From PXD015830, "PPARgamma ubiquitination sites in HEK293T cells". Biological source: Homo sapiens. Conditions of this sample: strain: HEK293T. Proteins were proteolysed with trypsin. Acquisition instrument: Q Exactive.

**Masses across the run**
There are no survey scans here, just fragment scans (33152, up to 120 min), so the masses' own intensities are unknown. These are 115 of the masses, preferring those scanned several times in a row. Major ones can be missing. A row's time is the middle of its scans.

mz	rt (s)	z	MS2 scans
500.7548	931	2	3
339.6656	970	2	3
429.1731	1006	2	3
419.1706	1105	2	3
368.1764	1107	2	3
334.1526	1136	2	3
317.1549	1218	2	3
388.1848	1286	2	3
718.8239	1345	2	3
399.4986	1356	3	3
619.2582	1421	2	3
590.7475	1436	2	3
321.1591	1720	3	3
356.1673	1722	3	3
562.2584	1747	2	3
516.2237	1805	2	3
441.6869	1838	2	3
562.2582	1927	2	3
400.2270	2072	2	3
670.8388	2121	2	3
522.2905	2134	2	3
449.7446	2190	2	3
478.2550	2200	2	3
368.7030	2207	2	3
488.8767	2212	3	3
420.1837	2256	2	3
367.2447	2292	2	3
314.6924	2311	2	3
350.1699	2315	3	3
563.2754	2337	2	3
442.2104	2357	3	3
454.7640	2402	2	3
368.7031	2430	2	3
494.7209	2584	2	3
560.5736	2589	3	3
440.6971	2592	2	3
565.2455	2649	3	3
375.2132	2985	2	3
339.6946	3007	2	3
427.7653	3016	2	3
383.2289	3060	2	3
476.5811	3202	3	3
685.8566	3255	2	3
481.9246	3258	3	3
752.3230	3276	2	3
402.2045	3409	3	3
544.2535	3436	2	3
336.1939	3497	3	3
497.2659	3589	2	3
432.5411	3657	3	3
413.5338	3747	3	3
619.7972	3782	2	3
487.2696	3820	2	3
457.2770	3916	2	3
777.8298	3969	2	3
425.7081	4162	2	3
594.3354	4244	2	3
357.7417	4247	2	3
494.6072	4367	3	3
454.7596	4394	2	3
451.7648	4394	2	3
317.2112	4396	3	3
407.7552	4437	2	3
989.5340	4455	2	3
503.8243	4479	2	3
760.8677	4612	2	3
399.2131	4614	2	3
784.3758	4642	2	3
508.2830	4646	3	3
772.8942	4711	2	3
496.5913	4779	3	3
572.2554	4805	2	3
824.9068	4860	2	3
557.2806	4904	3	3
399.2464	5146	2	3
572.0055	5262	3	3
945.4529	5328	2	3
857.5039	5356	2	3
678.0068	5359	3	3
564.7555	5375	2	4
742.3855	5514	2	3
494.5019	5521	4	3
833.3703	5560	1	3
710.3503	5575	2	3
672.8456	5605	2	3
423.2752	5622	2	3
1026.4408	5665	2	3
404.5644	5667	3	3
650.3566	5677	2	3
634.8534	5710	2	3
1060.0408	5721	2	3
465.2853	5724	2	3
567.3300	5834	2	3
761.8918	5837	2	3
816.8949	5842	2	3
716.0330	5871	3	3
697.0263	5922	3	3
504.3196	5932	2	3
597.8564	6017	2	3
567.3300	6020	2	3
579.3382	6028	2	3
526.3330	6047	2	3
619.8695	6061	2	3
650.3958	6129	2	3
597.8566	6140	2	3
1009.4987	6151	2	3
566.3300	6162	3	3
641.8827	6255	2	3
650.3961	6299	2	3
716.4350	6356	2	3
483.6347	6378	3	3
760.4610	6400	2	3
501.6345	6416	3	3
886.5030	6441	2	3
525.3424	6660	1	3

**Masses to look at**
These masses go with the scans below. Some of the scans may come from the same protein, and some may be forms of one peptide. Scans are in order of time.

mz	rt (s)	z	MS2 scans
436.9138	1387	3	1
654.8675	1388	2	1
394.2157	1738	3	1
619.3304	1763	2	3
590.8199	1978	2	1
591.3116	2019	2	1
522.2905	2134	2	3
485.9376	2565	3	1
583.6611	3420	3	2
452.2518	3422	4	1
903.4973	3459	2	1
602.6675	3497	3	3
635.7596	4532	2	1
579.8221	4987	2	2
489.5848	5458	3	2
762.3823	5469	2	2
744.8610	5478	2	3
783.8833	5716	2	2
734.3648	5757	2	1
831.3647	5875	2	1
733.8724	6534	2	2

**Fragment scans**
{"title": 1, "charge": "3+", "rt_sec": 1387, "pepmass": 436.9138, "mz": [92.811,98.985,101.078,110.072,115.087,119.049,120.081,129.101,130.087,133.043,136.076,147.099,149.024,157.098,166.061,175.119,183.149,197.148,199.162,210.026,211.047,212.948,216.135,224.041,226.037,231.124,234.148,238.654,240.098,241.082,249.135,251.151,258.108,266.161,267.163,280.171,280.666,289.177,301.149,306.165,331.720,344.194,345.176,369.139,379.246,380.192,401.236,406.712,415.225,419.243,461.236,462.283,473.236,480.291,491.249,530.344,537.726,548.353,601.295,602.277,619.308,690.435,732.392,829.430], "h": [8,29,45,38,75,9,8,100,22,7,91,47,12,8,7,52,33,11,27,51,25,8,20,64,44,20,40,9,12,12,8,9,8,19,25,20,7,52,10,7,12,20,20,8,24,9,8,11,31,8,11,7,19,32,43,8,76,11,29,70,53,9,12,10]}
Potential peptides:
  KHITPLQEQSK, probability 0.99
Peak identities:
immonium H 110.072
y1-17 130.087
y2-18 216.135
y2 234.148
b2-17 249.135
b2 266.161
b5-18^2+ 280.171
b5-17^2+ 280.666
b5^2+ 289.177
y5-18^2+ 301.149
y3-18 344.194
y3-17 345.176
b3 379.246
b7-17^2+ 401.236
y7-17^2+ 406.712
y7^2+ 415.225
b4-18 462.283
y4-18 473.236
b4 480.291
y4 491.249
y5-18 601.295
y5-17 602.277
y5 619.308
b6 690.435
y6 732.392
y7 829.430

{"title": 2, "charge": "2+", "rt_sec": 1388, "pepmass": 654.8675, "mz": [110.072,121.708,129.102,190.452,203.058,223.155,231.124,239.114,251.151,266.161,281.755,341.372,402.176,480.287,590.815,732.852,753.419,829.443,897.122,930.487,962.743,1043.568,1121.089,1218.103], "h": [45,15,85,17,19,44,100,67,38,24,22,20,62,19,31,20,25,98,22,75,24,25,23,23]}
The same neutral mass as scan 1, in a different charge state and at about the same time. The peaks in common include scan 1's b2, b4 and y7.
Potential peptides:
  KHITPLQEQSK, probability 0.90
Peak identities:
immonium H 110.072
y1-18 129.102
b2 266.161
b4 480.287
y10^2+ 590.815
y7 829.443
y8 930.487
y9 1043.568

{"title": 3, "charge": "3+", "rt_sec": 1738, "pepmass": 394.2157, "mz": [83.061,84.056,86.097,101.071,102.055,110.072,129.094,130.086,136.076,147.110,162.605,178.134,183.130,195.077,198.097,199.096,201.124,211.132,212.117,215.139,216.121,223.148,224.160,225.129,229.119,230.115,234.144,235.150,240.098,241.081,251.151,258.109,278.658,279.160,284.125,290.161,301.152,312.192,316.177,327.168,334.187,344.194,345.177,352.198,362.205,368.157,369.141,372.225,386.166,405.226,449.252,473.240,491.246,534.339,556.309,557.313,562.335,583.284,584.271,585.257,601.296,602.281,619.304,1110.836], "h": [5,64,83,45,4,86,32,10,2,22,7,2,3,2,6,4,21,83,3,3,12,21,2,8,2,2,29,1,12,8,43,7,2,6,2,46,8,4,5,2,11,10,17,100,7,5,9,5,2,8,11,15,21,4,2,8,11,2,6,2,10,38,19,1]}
Relative to scan 1, this peptide measures about 128.09 Da lighter. Recurring here: scan 1's y2, y4 and y5. Moved by the same mass, divided by the ion's charge: that scan's b3 to 251.151 (b2 here), b4 to 352.198 (b3 here), b5^2+ to 225.129 (b4^2+ here), b6 to 562.335 (b5 here).
Potential peptides:
  HITPLQEQSK, probability 0.99
Peak identities:
immonium L/I 86.097
immonium Q 101.071
immonium E 102.055
immonium H 110.072
y1-17 130.086
internal IT 215.139
b4-18^2+ 216.121
b4^2+ 225.129
internal QE-28 230.115
y2 234.144
y2 isotope 235.150
internal QE-18 240.098
b2 251.151
internal QE 258.109
y5-18^2+ 301.152
internal ITP 312.192
b3-18 334.187
y3-18 344.194
y3-17 345.177
b3 352.198
y3 362.205
internal QEQ-18 368.157
internal QEQ 386.166
b4 449.252
y4-18 473.240
y4 491.246
a5 534.339
b5 562.335
y5-18 601.296
y5-17 602.281
y5 619.304

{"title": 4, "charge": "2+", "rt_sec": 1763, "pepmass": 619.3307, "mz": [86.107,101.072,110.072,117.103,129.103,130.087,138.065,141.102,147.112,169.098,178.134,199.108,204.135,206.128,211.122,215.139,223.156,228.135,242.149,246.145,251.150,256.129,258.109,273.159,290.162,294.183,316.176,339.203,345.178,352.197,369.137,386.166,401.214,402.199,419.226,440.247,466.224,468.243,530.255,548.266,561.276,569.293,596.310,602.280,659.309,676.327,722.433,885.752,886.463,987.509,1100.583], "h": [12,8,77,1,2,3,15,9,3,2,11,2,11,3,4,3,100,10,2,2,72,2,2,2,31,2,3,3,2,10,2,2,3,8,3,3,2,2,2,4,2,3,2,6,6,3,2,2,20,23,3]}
Potential peptides: none found

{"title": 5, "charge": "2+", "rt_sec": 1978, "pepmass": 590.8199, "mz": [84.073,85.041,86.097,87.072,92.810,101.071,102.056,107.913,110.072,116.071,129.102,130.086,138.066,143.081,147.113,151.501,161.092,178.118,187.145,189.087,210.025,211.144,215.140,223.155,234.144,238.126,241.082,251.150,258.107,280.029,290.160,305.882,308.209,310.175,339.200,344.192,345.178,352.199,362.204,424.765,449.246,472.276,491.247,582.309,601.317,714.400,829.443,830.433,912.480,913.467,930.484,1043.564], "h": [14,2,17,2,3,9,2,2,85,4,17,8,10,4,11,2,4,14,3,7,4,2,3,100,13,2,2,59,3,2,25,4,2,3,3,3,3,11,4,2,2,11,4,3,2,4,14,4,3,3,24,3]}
Same neutral mass as scan 3, in a different charge state, but 4 min later. The peaks in common include scan 3's b2, b3, b4, y2, y3 and y4.
Potential peptides:
  HITPLQEQSK, probability 0.99
Peak identities:
immonium L/I 86.097
immonium Q 101.071
immonium E 102.056
immonium H 110.072
y1-18 129.102
y1-17 130.086
y1 147.113
internal IT-28 187.145
internal PL 211.144
internal IT 215.140
a2 223.155
y2 234.144
b2 251.150
internal QE 258.107
internal PLQ 339.200
y3-18 344.192
y3-17 345.178
b3 352.199
y3 362.204
b4 449.246
y4 491.247
p-17^2+ 582.309
y7 829.443
y8-18 912.480
y8-17 913.467
y8 930.484
y9 1043.564

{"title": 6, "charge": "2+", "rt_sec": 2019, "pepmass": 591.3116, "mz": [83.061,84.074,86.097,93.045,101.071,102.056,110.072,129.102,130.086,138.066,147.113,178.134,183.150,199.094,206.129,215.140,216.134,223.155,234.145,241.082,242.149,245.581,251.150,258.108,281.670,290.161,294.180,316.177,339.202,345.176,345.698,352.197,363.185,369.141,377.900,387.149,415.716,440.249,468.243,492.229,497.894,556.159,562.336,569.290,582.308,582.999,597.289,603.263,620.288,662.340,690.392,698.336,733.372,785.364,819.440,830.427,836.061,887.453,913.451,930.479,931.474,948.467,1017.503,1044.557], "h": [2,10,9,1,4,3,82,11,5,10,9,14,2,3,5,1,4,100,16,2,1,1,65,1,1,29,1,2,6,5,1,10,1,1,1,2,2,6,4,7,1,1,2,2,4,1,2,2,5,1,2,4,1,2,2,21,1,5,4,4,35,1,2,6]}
Relative to scan 3, this peptide measures about 0.98 Da heavier. Shared peaks include that scan's b2, b3, b5 and y2. Shifted by that mass: scan 3's y3 to 363.185, y4 to 492.229, y5 to 620.288.
Potential peptides:
  HITPLQEQ(+0.98)SK, probability 0.99
Peak identities:
immonium L/I 86.097
immonium Q 101.071
immonium E 102.056
immonium H 110.072
y1-18 129.102
y1-17 130.086
y1 147.113
internal IT 215.140
y2-18 216.134
a2 223.155
y2 234.145
internal LQ 242.149
b2 251.150
internal QE 258.108
b5^2+ 281.670
internal PLQ 339.202
y3-18 345.176
b6^2+ 345.698
b3 352.197
y3 363.185
internal QEQ(+0.98)-18 369.141
internal QEQ(+0.98) 387.149
y7^2+ 415.716
internal TPLQ 440.249
internal PLQE 468.243
y4 492.229
b5 562.336
p-18^2+ 582.308
internal PLQEQ(+0.98) 597.289
y5-17 603.263
y5 620.288
b6 690.392
y6 733.372
b7 819.440
y7 830.427
y8 931.474
b9-18 1017.503
y9 1044.557

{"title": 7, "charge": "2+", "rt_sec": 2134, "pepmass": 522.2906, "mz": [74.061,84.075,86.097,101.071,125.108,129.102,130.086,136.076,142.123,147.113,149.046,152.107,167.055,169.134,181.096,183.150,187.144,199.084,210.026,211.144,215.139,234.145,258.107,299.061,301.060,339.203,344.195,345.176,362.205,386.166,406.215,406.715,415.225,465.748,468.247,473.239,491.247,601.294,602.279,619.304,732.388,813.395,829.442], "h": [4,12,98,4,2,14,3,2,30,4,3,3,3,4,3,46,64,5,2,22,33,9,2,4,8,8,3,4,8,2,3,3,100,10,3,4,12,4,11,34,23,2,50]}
Compared with scan 5, the neutral mass is about 137.06 Da lighter. Shared peaks include scan 5's y1, y2, y3, y4 and y7. Moved by the same mass: scan 5's b3 to 215.139 (b2 here).
Potential peptides:
  ITPLQEQSK, probability 0.99
Peak identities:
immonium T 74.061
immonium L/I 86.097
immonium Q 101.071
y1-18 129.102
y1-17 130.086
y1 147.113
internal PL-28 183.150
a2 187.144
internal PL 211.144
b2 215.139
y2 234.145
internal QE 258.107
internal PLQ 339.203
y3-18 344.195
y3-17 345.176
y3 362.205
internal QEQ 386.166
y7-18^2+ 406.215
y7-17^2+ 406.715
y7^2+ 415.225
y8^2+ 465.748
internal PLQE 468.247
y4-18 473.239
y4 491.247
y5-18 601.294
y5-17 602.279
y5 619.304
y6 732.388
y7 829.442

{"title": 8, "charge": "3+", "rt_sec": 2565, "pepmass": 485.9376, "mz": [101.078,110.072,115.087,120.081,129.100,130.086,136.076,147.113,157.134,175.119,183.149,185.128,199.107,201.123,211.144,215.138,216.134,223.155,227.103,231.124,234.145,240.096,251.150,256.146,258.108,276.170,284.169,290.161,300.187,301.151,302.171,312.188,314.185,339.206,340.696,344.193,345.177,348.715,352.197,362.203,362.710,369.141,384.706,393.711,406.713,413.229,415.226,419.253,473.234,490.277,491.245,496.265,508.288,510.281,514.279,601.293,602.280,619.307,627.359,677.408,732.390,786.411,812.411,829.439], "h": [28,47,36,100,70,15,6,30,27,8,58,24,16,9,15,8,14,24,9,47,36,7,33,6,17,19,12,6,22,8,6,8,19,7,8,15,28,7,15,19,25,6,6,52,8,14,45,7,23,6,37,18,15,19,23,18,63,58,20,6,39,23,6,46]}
Relative to scan 2, this peptide measures about 147.07 Da heavier. The peaks in common include that scan's y7. Moved by the same mass: that scan's b2 to 413.229 (b3 here), b4 to 627.359 (b5 here).
Potential peptides:
  FKHITPLQEQSK, probability 0.95
  FKHTIPLQEQSK, probability 0.05
Peak identities under the best match:
immonium H 110.072
immonium F 120.081
y1-18 129.100
y1-17 130.086
y1 147.113
internal PL-28 183.149
internal TP 199.107
internal PL 211.144
internal IT 215.138
y2-18 216.134
internal HI-28 223.155
y2 234.145
internal QE-18 240.096
internal HI 251.150
internal QE 258.108
b2 276.170
y5-18^2+ 301.151
b5^2+ 314.185
y3-18 344.193
y3-17 345.177
internal HIT 352.197
y3 362.203
b6^2+ 362.710
y7-17^2+ 406.713
b3 413.229
y7^2+ 415.226
b7^2+ 419.253
y4-18 473.234
y4 491.245
y5-18 601.293
y5-17 602.280
y5 619.307
b5 627.359
y6 732.390
y7-17 812.411
y7 829.439

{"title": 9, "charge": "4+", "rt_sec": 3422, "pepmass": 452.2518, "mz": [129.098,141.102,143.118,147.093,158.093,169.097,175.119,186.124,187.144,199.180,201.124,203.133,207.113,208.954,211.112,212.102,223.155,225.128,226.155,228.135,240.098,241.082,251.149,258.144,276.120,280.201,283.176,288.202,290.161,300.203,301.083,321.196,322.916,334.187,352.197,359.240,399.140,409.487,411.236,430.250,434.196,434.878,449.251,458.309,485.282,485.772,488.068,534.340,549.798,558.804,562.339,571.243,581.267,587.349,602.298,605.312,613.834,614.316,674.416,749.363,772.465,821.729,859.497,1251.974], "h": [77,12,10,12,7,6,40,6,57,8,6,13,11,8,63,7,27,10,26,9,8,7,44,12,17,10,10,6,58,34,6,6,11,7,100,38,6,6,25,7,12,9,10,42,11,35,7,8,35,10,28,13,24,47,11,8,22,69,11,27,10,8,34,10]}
Compared with scan 3, the neutral mass is about 625.35 Da heavier. Recurring here: scan 3's b2, b3, b4, b4^2+ and b5. Moved by the same mass: scan 3's y2 to 859.497 (y7 here).
Potential peptides:
  HITPLQEQSK(+57.02)EVAIR, probability 0.75
  something unlisted, probability 0.25
Peak identities:
y1-17 158.093
y1 175.119
a2 223.155
b4^2+ 225.128
b2 251.149
y2 288.202
b3-18 334.187
b3 352.197
y3 359.240
y7^2+ 430.250
b4 449.251
y4 458.309
y8-18^2+ 485.282
y8-17^2+ 485.772
a5 534.340
y9-18^2+ 549.798
y9^2+ 558.804
b5 562.339
y5 587.349
y10-18^2+ 613.834
y10-17^2+ 614.316
y6 772.465
y7 859.497

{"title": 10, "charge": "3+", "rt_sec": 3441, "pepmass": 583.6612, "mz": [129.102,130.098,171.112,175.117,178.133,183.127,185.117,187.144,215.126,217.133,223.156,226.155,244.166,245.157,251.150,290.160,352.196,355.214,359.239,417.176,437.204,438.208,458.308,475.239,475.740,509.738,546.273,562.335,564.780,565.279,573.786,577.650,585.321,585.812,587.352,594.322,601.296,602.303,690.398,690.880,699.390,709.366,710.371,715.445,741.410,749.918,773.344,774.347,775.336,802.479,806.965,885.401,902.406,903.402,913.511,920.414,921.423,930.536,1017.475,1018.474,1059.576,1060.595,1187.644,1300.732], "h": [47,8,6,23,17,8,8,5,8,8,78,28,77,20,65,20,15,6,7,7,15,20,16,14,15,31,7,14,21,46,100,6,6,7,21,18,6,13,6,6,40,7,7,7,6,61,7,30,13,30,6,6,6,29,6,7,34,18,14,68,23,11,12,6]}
Compared with scan 3, the neutral mass is about 568.34 Da heavier. The peaks in common include that scan's b2, b3 and b5. Moved by the same mass: scan 3's y2 to 802.479 (y7 here), y3 to 930.536 (y8 here), y4 to 1059.576 (y9 here), y5 to 1187.644 (y10 here).
Potential peptides:
  HITPLQEQSKEVAIR, probability 0.99
Peak identities:
y1 175.117
a2 223.156
b2 251.150
b3 352.196
y3 359.239
y4 458.308
b5 562.335
p-18^3+ 577.650
y10-18^2+ 585.321
y10-17^2+ 585.812
y5 587.352
y10^2+ 594.322
b6 690.398
y12-17^2+ 690.880
y12^2+ 699.390
y6 715.445
y13-17^2+ 741.410
y13^2+ 749.918
y7 802.479
y8-17 913.511
y8 930.536
y9 1059.576
y10 1187.644
y11 1300.732

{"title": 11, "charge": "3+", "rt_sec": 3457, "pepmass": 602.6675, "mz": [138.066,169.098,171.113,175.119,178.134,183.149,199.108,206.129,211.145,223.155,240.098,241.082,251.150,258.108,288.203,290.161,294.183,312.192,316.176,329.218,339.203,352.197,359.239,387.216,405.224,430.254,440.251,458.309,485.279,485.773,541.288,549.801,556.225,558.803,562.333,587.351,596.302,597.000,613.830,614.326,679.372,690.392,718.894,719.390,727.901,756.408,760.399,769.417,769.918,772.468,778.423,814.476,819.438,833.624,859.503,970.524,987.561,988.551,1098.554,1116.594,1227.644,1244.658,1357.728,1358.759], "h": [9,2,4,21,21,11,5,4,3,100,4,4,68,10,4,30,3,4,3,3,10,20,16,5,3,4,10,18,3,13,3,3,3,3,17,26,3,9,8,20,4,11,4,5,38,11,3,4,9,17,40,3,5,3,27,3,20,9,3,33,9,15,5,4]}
Relative to scan 10, the neutral mass is about 57.02 Da heavier. Recurring here: that scan's b2, b3, b5, b6, y1, y3, y4 and y5. Moved by the same mass: scan 10's y6 to 772.468, y7 to 859.503, y8 to 987.561, y9 to 1116.594, y10 to 1244.658.
Potential peptides:
  HITPLQEQSK(+57.02)EVAIR, probability 0.90
Peak identities:
internal VA 171.113
y1 175.119
internal PL-28 183.149
internal TP 199.108
internal PL 211.145
a2 223.155
internal QE-18 240.098
b2 251.150
internal QE 258.108
y2 288.203
y5^2+ 294.183
internal ITP 312.192
internal PLQ 339.203
b3 352.197
y3 359.239
y7^2+ 430.254
internal TPLQ 440.251
y4 458.309
y8-18^2+ 485.279
y8-17^2+ 485.773
y9-18^2+ 549.801
y9^2+ 558.803
b5 562.333
y5 587.351
internal PLQEQ 596.302
p-17^3+ 597.000
y10-18^2+ 613.830
y10-17^2+ 614.326
y11^2+ 679.372
b6 690.392
y12-18^2+ 718.894
y12-17^2+ 719.390
y12^2+ 727.901
y13-18^2+ 769.417
y13-17^2+ 769.918
y6 772.468
y13^2+ 778.423
b7 819.438
y7 859.503
y8-17 970.524
y8 987.561
y9 1116.594
y10-17 1227.644
y10 1244.658
y11 1357.728

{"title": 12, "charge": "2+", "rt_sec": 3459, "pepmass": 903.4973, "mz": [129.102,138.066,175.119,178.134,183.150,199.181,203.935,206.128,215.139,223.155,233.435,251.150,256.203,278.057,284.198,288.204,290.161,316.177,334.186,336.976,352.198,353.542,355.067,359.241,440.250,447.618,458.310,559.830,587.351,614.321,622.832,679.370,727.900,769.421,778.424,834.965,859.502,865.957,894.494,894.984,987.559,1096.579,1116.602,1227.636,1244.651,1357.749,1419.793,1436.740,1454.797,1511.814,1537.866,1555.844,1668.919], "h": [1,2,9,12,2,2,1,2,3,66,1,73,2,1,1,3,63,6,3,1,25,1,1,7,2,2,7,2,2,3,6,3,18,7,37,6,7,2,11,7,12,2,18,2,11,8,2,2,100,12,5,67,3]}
The same neutral mass as scan 11, at another charge and at about the same time. Shared peaks include scan 11's y7, y8, y9, y10, y11, y11^2+, y12^2+ and y13^2+.
Potential peptides:
  HITPLQEQSK(+57.02)EVAIR, probability 0.70
  something unlisted, probability 0.30
Peak identities:
y1 175.119
internal IT 215.139
a2 223.155
b2 251.150
internal VAI 284.198
y2 288.204
b3-18 334.186
b3 352.198
y3 359.241
internal TPLQ 440.250
y4 458.310
y5 587.351
y10-17^2+ 614.321
y10^2+ 622.832
y11^2+ 679.370
y12^2+ 727.900
y13-18^2+ 769.421
y13^2+ 778.424
y14^2+ 834.965
y7 859.502
p-18^2+ 894.494
p-17^2+ 894.984
y8 987.559
y9 1116.602
y10-17 1227.636
y10 1244.651
y11 1357.749
y12 1454.797
y13 1555.844
y14 1668.919

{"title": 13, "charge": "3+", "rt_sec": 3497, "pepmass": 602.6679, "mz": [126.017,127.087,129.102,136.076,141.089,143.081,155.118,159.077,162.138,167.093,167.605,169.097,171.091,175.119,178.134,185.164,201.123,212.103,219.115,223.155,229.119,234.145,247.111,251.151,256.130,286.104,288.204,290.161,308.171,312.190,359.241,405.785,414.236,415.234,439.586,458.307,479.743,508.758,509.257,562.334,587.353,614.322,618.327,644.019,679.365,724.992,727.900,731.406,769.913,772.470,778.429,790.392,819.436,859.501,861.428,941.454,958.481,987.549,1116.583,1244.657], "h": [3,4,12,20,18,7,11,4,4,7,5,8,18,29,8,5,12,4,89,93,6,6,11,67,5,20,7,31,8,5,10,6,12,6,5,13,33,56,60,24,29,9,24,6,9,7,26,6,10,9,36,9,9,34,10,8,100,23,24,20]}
Same precursor as scan 11. The peaks in common include that scan's y6, y7, y8, y9, y10, y11^2+, y12^2+ and y13^2+.
Potential peptides:
  HITPLQEQSK(+57.02)EVAIR, probability 0.90
Peak identities:
y1 175.119
internal EV-28 201.123
a2 223.155
internal EV 229.119
b2 251.151
y2 288.204
internal ITP 312.190
y3 359.241
internal K(+57.02)EV 414.236
y4 458.307
b9-18^2+ 508.758
b9-17^2+ 509.257
b5 562.334
y5 587.353
y10-17^2+ 614.322
y11^2+ 679.365
y12^2+ 727.900
y13-17^2+ 769.913
y6 772.470
y13^2+ 778.429
b7 819.436
y7 859.501
y8 987.549
y9 1116.583
y10 1244.657

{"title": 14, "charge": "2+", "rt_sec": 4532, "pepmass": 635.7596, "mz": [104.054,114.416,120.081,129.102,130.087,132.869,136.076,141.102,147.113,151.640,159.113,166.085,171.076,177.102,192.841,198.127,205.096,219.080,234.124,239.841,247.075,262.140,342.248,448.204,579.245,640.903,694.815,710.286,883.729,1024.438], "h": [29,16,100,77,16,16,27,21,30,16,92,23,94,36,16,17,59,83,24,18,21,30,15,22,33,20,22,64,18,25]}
Potential peptides:
  DMNSLMMGEDK, probability 0.99
Peak identities:
immonium M 104.054
y1-18 129.102
y1-17 130.087
y1 147.113
a2 219.080
b2 247.075
y2 262.140
y4 448.204
y5 579.245
y6 710.286
y9 1024.438

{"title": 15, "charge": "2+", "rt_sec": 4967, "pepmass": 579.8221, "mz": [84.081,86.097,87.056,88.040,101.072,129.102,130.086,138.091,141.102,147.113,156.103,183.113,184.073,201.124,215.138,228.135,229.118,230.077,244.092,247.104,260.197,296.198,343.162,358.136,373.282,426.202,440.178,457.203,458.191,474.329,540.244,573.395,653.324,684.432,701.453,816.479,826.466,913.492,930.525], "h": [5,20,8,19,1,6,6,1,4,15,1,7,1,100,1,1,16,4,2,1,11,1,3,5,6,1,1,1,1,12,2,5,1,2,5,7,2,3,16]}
Potential peptides:
  DLNDQVTLLK, probability 0.99
Peak identities:
immonium K-17 84.081
immonium L/I 86.097
immonium N 87.056
a1 88.040
immonium Q 101.072
y1-18 129.102
y1-17 130.086
y1 147.113
a2 201.124
internal TL 215.138
internal LN 228.135
b2 229.118
internal ND 230.077
internal DQ 244.092
y2 260.197
b3 343.162
internal NDQ 358.136
y3 373.282
b4-18 440.178
internal NDQV 457.203
b4 458.191
y4 474.329
y5 573.395
y6-17 684.432
y6 701.453
y7 816.479
y8-17 913.492
y8 930.525

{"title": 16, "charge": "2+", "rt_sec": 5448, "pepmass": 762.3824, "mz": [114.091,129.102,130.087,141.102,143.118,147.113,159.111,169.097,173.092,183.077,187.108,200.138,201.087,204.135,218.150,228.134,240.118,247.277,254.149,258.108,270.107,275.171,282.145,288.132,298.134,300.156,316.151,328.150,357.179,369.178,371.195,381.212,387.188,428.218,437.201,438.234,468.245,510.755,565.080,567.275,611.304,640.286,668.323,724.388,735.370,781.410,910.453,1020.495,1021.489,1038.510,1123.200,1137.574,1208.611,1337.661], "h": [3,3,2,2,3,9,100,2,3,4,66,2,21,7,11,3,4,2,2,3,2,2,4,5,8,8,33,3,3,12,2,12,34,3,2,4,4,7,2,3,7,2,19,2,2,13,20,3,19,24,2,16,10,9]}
Potential peptides:
  SVEAVQEITE(+57.02)YAK, probability 0.70
  something unlisted, probability 0.30
Peak identities:
y1-18 129.102
y1-17 130.087
y1 147.113
a2 159.111
b2-18 169.097
internal EA-28 173.092
internal EA-18 183.077
b2 187.108
y2-18 200.138
internal EA 201.087
y2 218.150
internal VQ 228.134
internal QE 258.108
internal VEA-18 282.145
internal VEA 300.156
b3 316.151
internal VQE 357.179
b4-18 369.178
internal QEI 371.195
y3 381.212
b4 387.188
b5-18 468.245
y8-18^2+ 510.755
y4 567.275
y5 668.323
y6 781.410
y7 910.453
y8-18 1020.495
y8-17 1021.489
y8 1038.510
y9 1137.574
y10 1208.611
y11 1337.661

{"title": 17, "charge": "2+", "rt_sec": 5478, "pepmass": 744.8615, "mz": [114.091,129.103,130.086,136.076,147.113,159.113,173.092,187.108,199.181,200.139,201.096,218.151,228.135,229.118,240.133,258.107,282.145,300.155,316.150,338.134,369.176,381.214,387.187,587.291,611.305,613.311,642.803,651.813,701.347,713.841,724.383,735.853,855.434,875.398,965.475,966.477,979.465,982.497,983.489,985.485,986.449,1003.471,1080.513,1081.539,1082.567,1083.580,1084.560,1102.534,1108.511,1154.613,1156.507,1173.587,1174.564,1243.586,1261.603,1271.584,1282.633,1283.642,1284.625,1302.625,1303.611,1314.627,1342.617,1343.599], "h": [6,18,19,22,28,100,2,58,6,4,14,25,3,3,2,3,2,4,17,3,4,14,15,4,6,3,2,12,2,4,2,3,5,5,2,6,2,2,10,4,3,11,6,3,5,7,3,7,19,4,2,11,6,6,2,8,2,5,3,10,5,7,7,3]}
Potential peptides:
  SVEAVQEITEYAK with a sodium ion in place of a proton (+21.982 Da) (unlocalised), probability 0.90
Peak identities:
y1-18 129.103
y1-17 130.086
immonium Y 136.076
y1 147.113
a2 159.113
b2 187.108
y2-18 200.139
y2 218.151
internal VQ 228.135
internal VE 229.118
internal VEA-18 282.145
internal VEA 300.155
b3 316.150
b4-18 369.176
y3 381.214
b4 387.187
y10^2+ 587.291
y5 611.305
y11-18^2+ 642.803
y11^2+ 651.813
y12^2+ 701.347
y6 724.383
p-18^2+ 735.853
b9 979.465
y8-17 986.449
y8 1003.471
a10 1080.513
y9 1102.534
b10 1108.511
y10 1173.587
a11 1243.586
b11 1271.584
y11-18 1284.625
y11 1302.625
a12 1314.627
b12 1342.617

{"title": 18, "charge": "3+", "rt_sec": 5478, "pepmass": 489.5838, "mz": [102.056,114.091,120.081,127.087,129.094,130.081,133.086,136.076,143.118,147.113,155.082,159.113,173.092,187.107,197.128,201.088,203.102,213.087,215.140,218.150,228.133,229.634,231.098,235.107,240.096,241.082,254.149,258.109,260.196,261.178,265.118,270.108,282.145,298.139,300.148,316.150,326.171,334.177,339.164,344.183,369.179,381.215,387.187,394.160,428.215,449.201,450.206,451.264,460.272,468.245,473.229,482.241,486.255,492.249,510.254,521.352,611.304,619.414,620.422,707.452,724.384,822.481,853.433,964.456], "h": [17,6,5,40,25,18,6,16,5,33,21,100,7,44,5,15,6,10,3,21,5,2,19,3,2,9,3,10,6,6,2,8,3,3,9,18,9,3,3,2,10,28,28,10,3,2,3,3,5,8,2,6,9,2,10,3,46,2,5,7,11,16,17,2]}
Relative to scan 17, the neutral mass is about 21.98 Da lighter. Recurring here: scan 17's b2, b3, b4, y1, y2, y3, y5 and y6.
Potential peptides:
  SVEAVQEITEYAK, probability 0.99
Peak identities:
immonium E 102.056
immonium Y 136.076
y1 147.113
a2 159.113
internal EA-28 173.092
b2 187.107
internal IT-18 197.128
internal EA 201.088
internal TE-28 203.102
internal TE-18 213.087
internal IT 215.140
y2 218.150
internal VQ 228.133
internal TE 231.098
internal YA 235.107
internal QE-18 240.096
internal QE 258.109
b3-18 298.139
b3 316.150
internal EIT-18 326.171
internal EIT 344.183
b4-18 369.179
y3 381.215
b4 387.187
internal TEY 394.160
internal EAVQ 428.215
b5-18 468.245
y8-18^2+ 482.241
b5 486.255
y4-18 492.249
y4 510.254
y5 611.304
y6 724.384
y7 853.433
y8-17 964.456

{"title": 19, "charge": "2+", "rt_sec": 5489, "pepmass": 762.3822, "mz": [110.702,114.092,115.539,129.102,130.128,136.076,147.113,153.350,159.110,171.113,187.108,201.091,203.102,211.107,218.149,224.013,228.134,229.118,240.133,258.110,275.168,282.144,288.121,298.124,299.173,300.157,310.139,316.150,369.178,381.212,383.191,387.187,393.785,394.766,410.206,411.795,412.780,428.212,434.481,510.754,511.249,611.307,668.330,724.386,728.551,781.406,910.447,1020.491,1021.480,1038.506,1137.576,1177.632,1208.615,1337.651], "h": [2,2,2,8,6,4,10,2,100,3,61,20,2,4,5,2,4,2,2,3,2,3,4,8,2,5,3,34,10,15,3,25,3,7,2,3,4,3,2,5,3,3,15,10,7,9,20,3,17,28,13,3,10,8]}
Compared with scan 18, this peptide measures about 57.02 Da heavier. Shared peaks include scan 18's b2, b3, b4, y1, y2 and y3. Moved by the same mass: that scan's y5 to 668.330, y6 to 781.406, y7 to 910.447.
Potential peptides:
  SVEAVQEITE(+57.02)YAK, probability 0.50
  SVEAVQE(+57.02)ITEYAK, probability 0.25
  something unlisted, probability 0.25
Peak identities under the best match:
y1-18 129.102
immonium Y 136.076
y1 147.113
a2 159.110
internal AV 171.113
b2 187.108
internal VE-18 211.107
y2 218.149
internal VQ 228.134
internal VE 229.118
internal QE 258.110
internal VEA-18 282.144
internal TE(+57.02) 288.121
internal AVQ 299.173
internal VEA 300.157
b3 316.150
b4-18 369.178
y3 381.212
b4 387.187
internal EAVQ 428.212
y8-18^2+ 510.754
y8-17^2+ 511.249
y5 668.330
y6 781.406
y7 910.447
y8-18 1020.491
y8-17 1021.480
y8 1038.506
y9 1137.576
y10 1208.615
y11 1337.651

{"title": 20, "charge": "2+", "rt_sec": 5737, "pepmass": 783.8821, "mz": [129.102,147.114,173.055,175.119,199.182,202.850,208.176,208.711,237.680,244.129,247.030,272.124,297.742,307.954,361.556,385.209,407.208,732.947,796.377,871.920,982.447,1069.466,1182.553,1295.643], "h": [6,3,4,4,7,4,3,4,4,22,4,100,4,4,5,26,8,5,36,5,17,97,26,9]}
Potential peptides:
  DGVLISE(+57.02)GQGFMTR, probability 0.75
  something unlisted, probability 0.25
Peak identities:
b2 173.055
y1 175.119
a3 244.129
b3 272.124
b4 385.209
y3 407.208
y7 796.377
y8 982.447
y9 1069.466
y10 1182.553
y11 1295.643

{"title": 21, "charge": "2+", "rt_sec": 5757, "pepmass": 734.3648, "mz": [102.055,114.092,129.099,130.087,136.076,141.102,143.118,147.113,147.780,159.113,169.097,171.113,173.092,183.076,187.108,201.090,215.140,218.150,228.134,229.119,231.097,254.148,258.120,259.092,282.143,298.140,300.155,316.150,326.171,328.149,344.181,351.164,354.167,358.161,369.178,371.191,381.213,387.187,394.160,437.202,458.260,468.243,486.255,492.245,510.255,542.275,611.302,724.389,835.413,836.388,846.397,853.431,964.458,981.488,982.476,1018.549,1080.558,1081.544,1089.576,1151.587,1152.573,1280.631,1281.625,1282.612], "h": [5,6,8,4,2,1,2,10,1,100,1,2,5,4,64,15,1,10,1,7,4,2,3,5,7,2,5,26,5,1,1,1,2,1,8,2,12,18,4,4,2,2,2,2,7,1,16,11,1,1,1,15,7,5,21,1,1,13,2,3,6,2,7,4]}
Relative to scan 18, this peptide measures about 0.99 Da heavier. Recurring here: that scan's b5, y1, y2, y3, y4, y5, y6 and y7.
Potential peptides:
  SVEAVQ(+0.98)EITEYAK, probability 0.99
Peak identities:
immonium E 102.055
y1-17 130.087
immonium Y 136.076
internal AV-28 143.118
y1 147.113
a2 159.113
b2-18 169.097
internal AV 171.113
b2 187.108
internal IT 215.140
y2 218.150
internal VE 229.119
internal TE 231.097
internal Q(+0.98)E 259.092
internal VEA-18 282.143
b3-18 298.140
internal VEA 300.155
b3 316.150
internal EIT-18 326.171
internal EIT 344.181
internal VQ(+0.98)E 358.161
b4-18 369.178
y3 381.213
b4 387.187
internal TEY 394.160
a5 458.260
b5-18 468.243
b5 486.255
y4-18 492.245
y4 510.255
y5 611.302
y6 724.389
y7-18 835.413
y7 853.431
y8-18 964.458
y8 982.476
y9 1081.544
y10 1152.573
y11 1281.625

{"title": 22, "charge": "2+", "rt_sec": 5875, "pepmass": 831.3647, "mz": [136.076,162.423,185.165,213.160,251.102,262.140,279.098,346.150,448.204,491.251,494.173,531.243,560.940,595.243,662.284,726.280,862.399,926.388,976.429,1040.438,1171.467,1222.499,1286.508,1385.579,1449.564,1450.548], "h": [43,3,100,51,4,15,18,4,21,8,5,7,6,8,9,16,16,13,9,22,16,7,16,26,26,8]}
Potential peptides:
  VIYDMNSLMM(+15.99)GEDK, probability 0.95
Peak identities:
immonium Y 136.076
a2 185.165
b2 213.160
internal YD-28 251.102
y2 262.140
internal YD 279.098
y4 448.204
b4 491.251
y5-64 531.243
y5 595.243
y6-64 662.284
y6 726.280
y8-64 862.399
y8 926.388
y9 1040.438
y11 1286.508
y12-64 1385.579
y12 1449.564

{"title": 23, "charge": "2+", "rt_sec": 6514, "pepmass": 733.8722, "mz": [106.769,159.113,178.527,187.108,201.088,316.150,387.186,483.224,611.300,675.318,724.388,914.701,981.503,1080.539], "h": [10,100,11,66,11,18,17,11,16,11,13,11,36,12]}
The same neutral mass as scan 18, in a different charge state, but 17 min later. Shared peaks include that scan's b2, b3, b4, y5 and y6.
Potential peptides:
  SVEAVQEITEYAK, probability 0.99
Peak identities:
a2 159.113
b2 187.108
internal EA 201.088
b3 316.150
b4 387.186
y5 611.300
y6 724.388
y8 981.503
y9 1080.539

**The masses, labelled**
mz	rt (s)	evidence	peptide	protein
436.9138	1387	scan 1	KHITPLQEQSK	PPARG
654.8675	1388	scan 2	KHITPLQEQSK	PPARG
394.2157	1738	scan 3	HITPLQEQSK	PPARG
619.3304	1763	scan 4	not assigned	-
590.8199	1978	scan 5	HITPLQEQSK	PPARG
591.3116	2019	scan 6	HITPLQEQ(+0.98)SK	PPARG
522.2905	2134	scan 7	ITPLQEQSK	PPARG
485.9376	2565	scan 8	FKHITPLQEQSK	PPARG
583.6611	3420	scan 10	HITPLQEQSKEVAIR	PPARG
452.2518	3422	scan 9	HITPLQEQSK(+57.02)EVAIR (uncertain)	PPARG, if the peptide is right
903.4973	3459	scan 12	HITPLQEQSK(+57.02)EVAIR (uncertain)	PPARG, if the peptide is right
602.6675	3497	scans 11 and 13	HITPLQEQSK(+57.02)EVAIR	PPARG
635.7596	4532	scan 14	DMNSLMMGEDK	PPARG
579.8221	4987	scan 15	DLNDQVTLLK	PPARG (or a close relative)
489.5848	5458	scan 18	SVEAVQEITEYAK	PPARG
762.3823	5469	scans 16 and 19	SVEAVQEITE(+57.02)YAK (uncertain)	PPARG, if the peptide is right
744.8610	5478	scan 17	SVEAVQEITEYAK + a sodium ion in place of a proton (+21.982 Da) (site open)	PPARG
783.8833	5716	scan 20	DGVLISE(+57.02)GQGFMTR (uncertain)	PPARG, if the peptide is right
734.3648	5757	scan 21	SVEAVQ(+0.98)EITEYAK	PPARG
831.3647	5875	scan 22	VIYDMNSLMM(+15.99)GEDK	PPARG
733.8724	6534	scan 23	SVEAVQEITEYAK	PPARG

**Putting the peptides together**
- Scans 1, 2, 3, 5, 6, 7, 8, 10, 11, 13, 14, 15, 17, 18, 21, 22 and 23: 9 peptides of Peroxisome proliferator-activated receptor gamma (PPARG, P37231). These scans cover residues 276-289, 292-308, 317-329 and 338-347 of its 505 residues. 1 of the peptides could also come from a close relative. Scans 9, 12, 16, 19 and 20 may belong here too.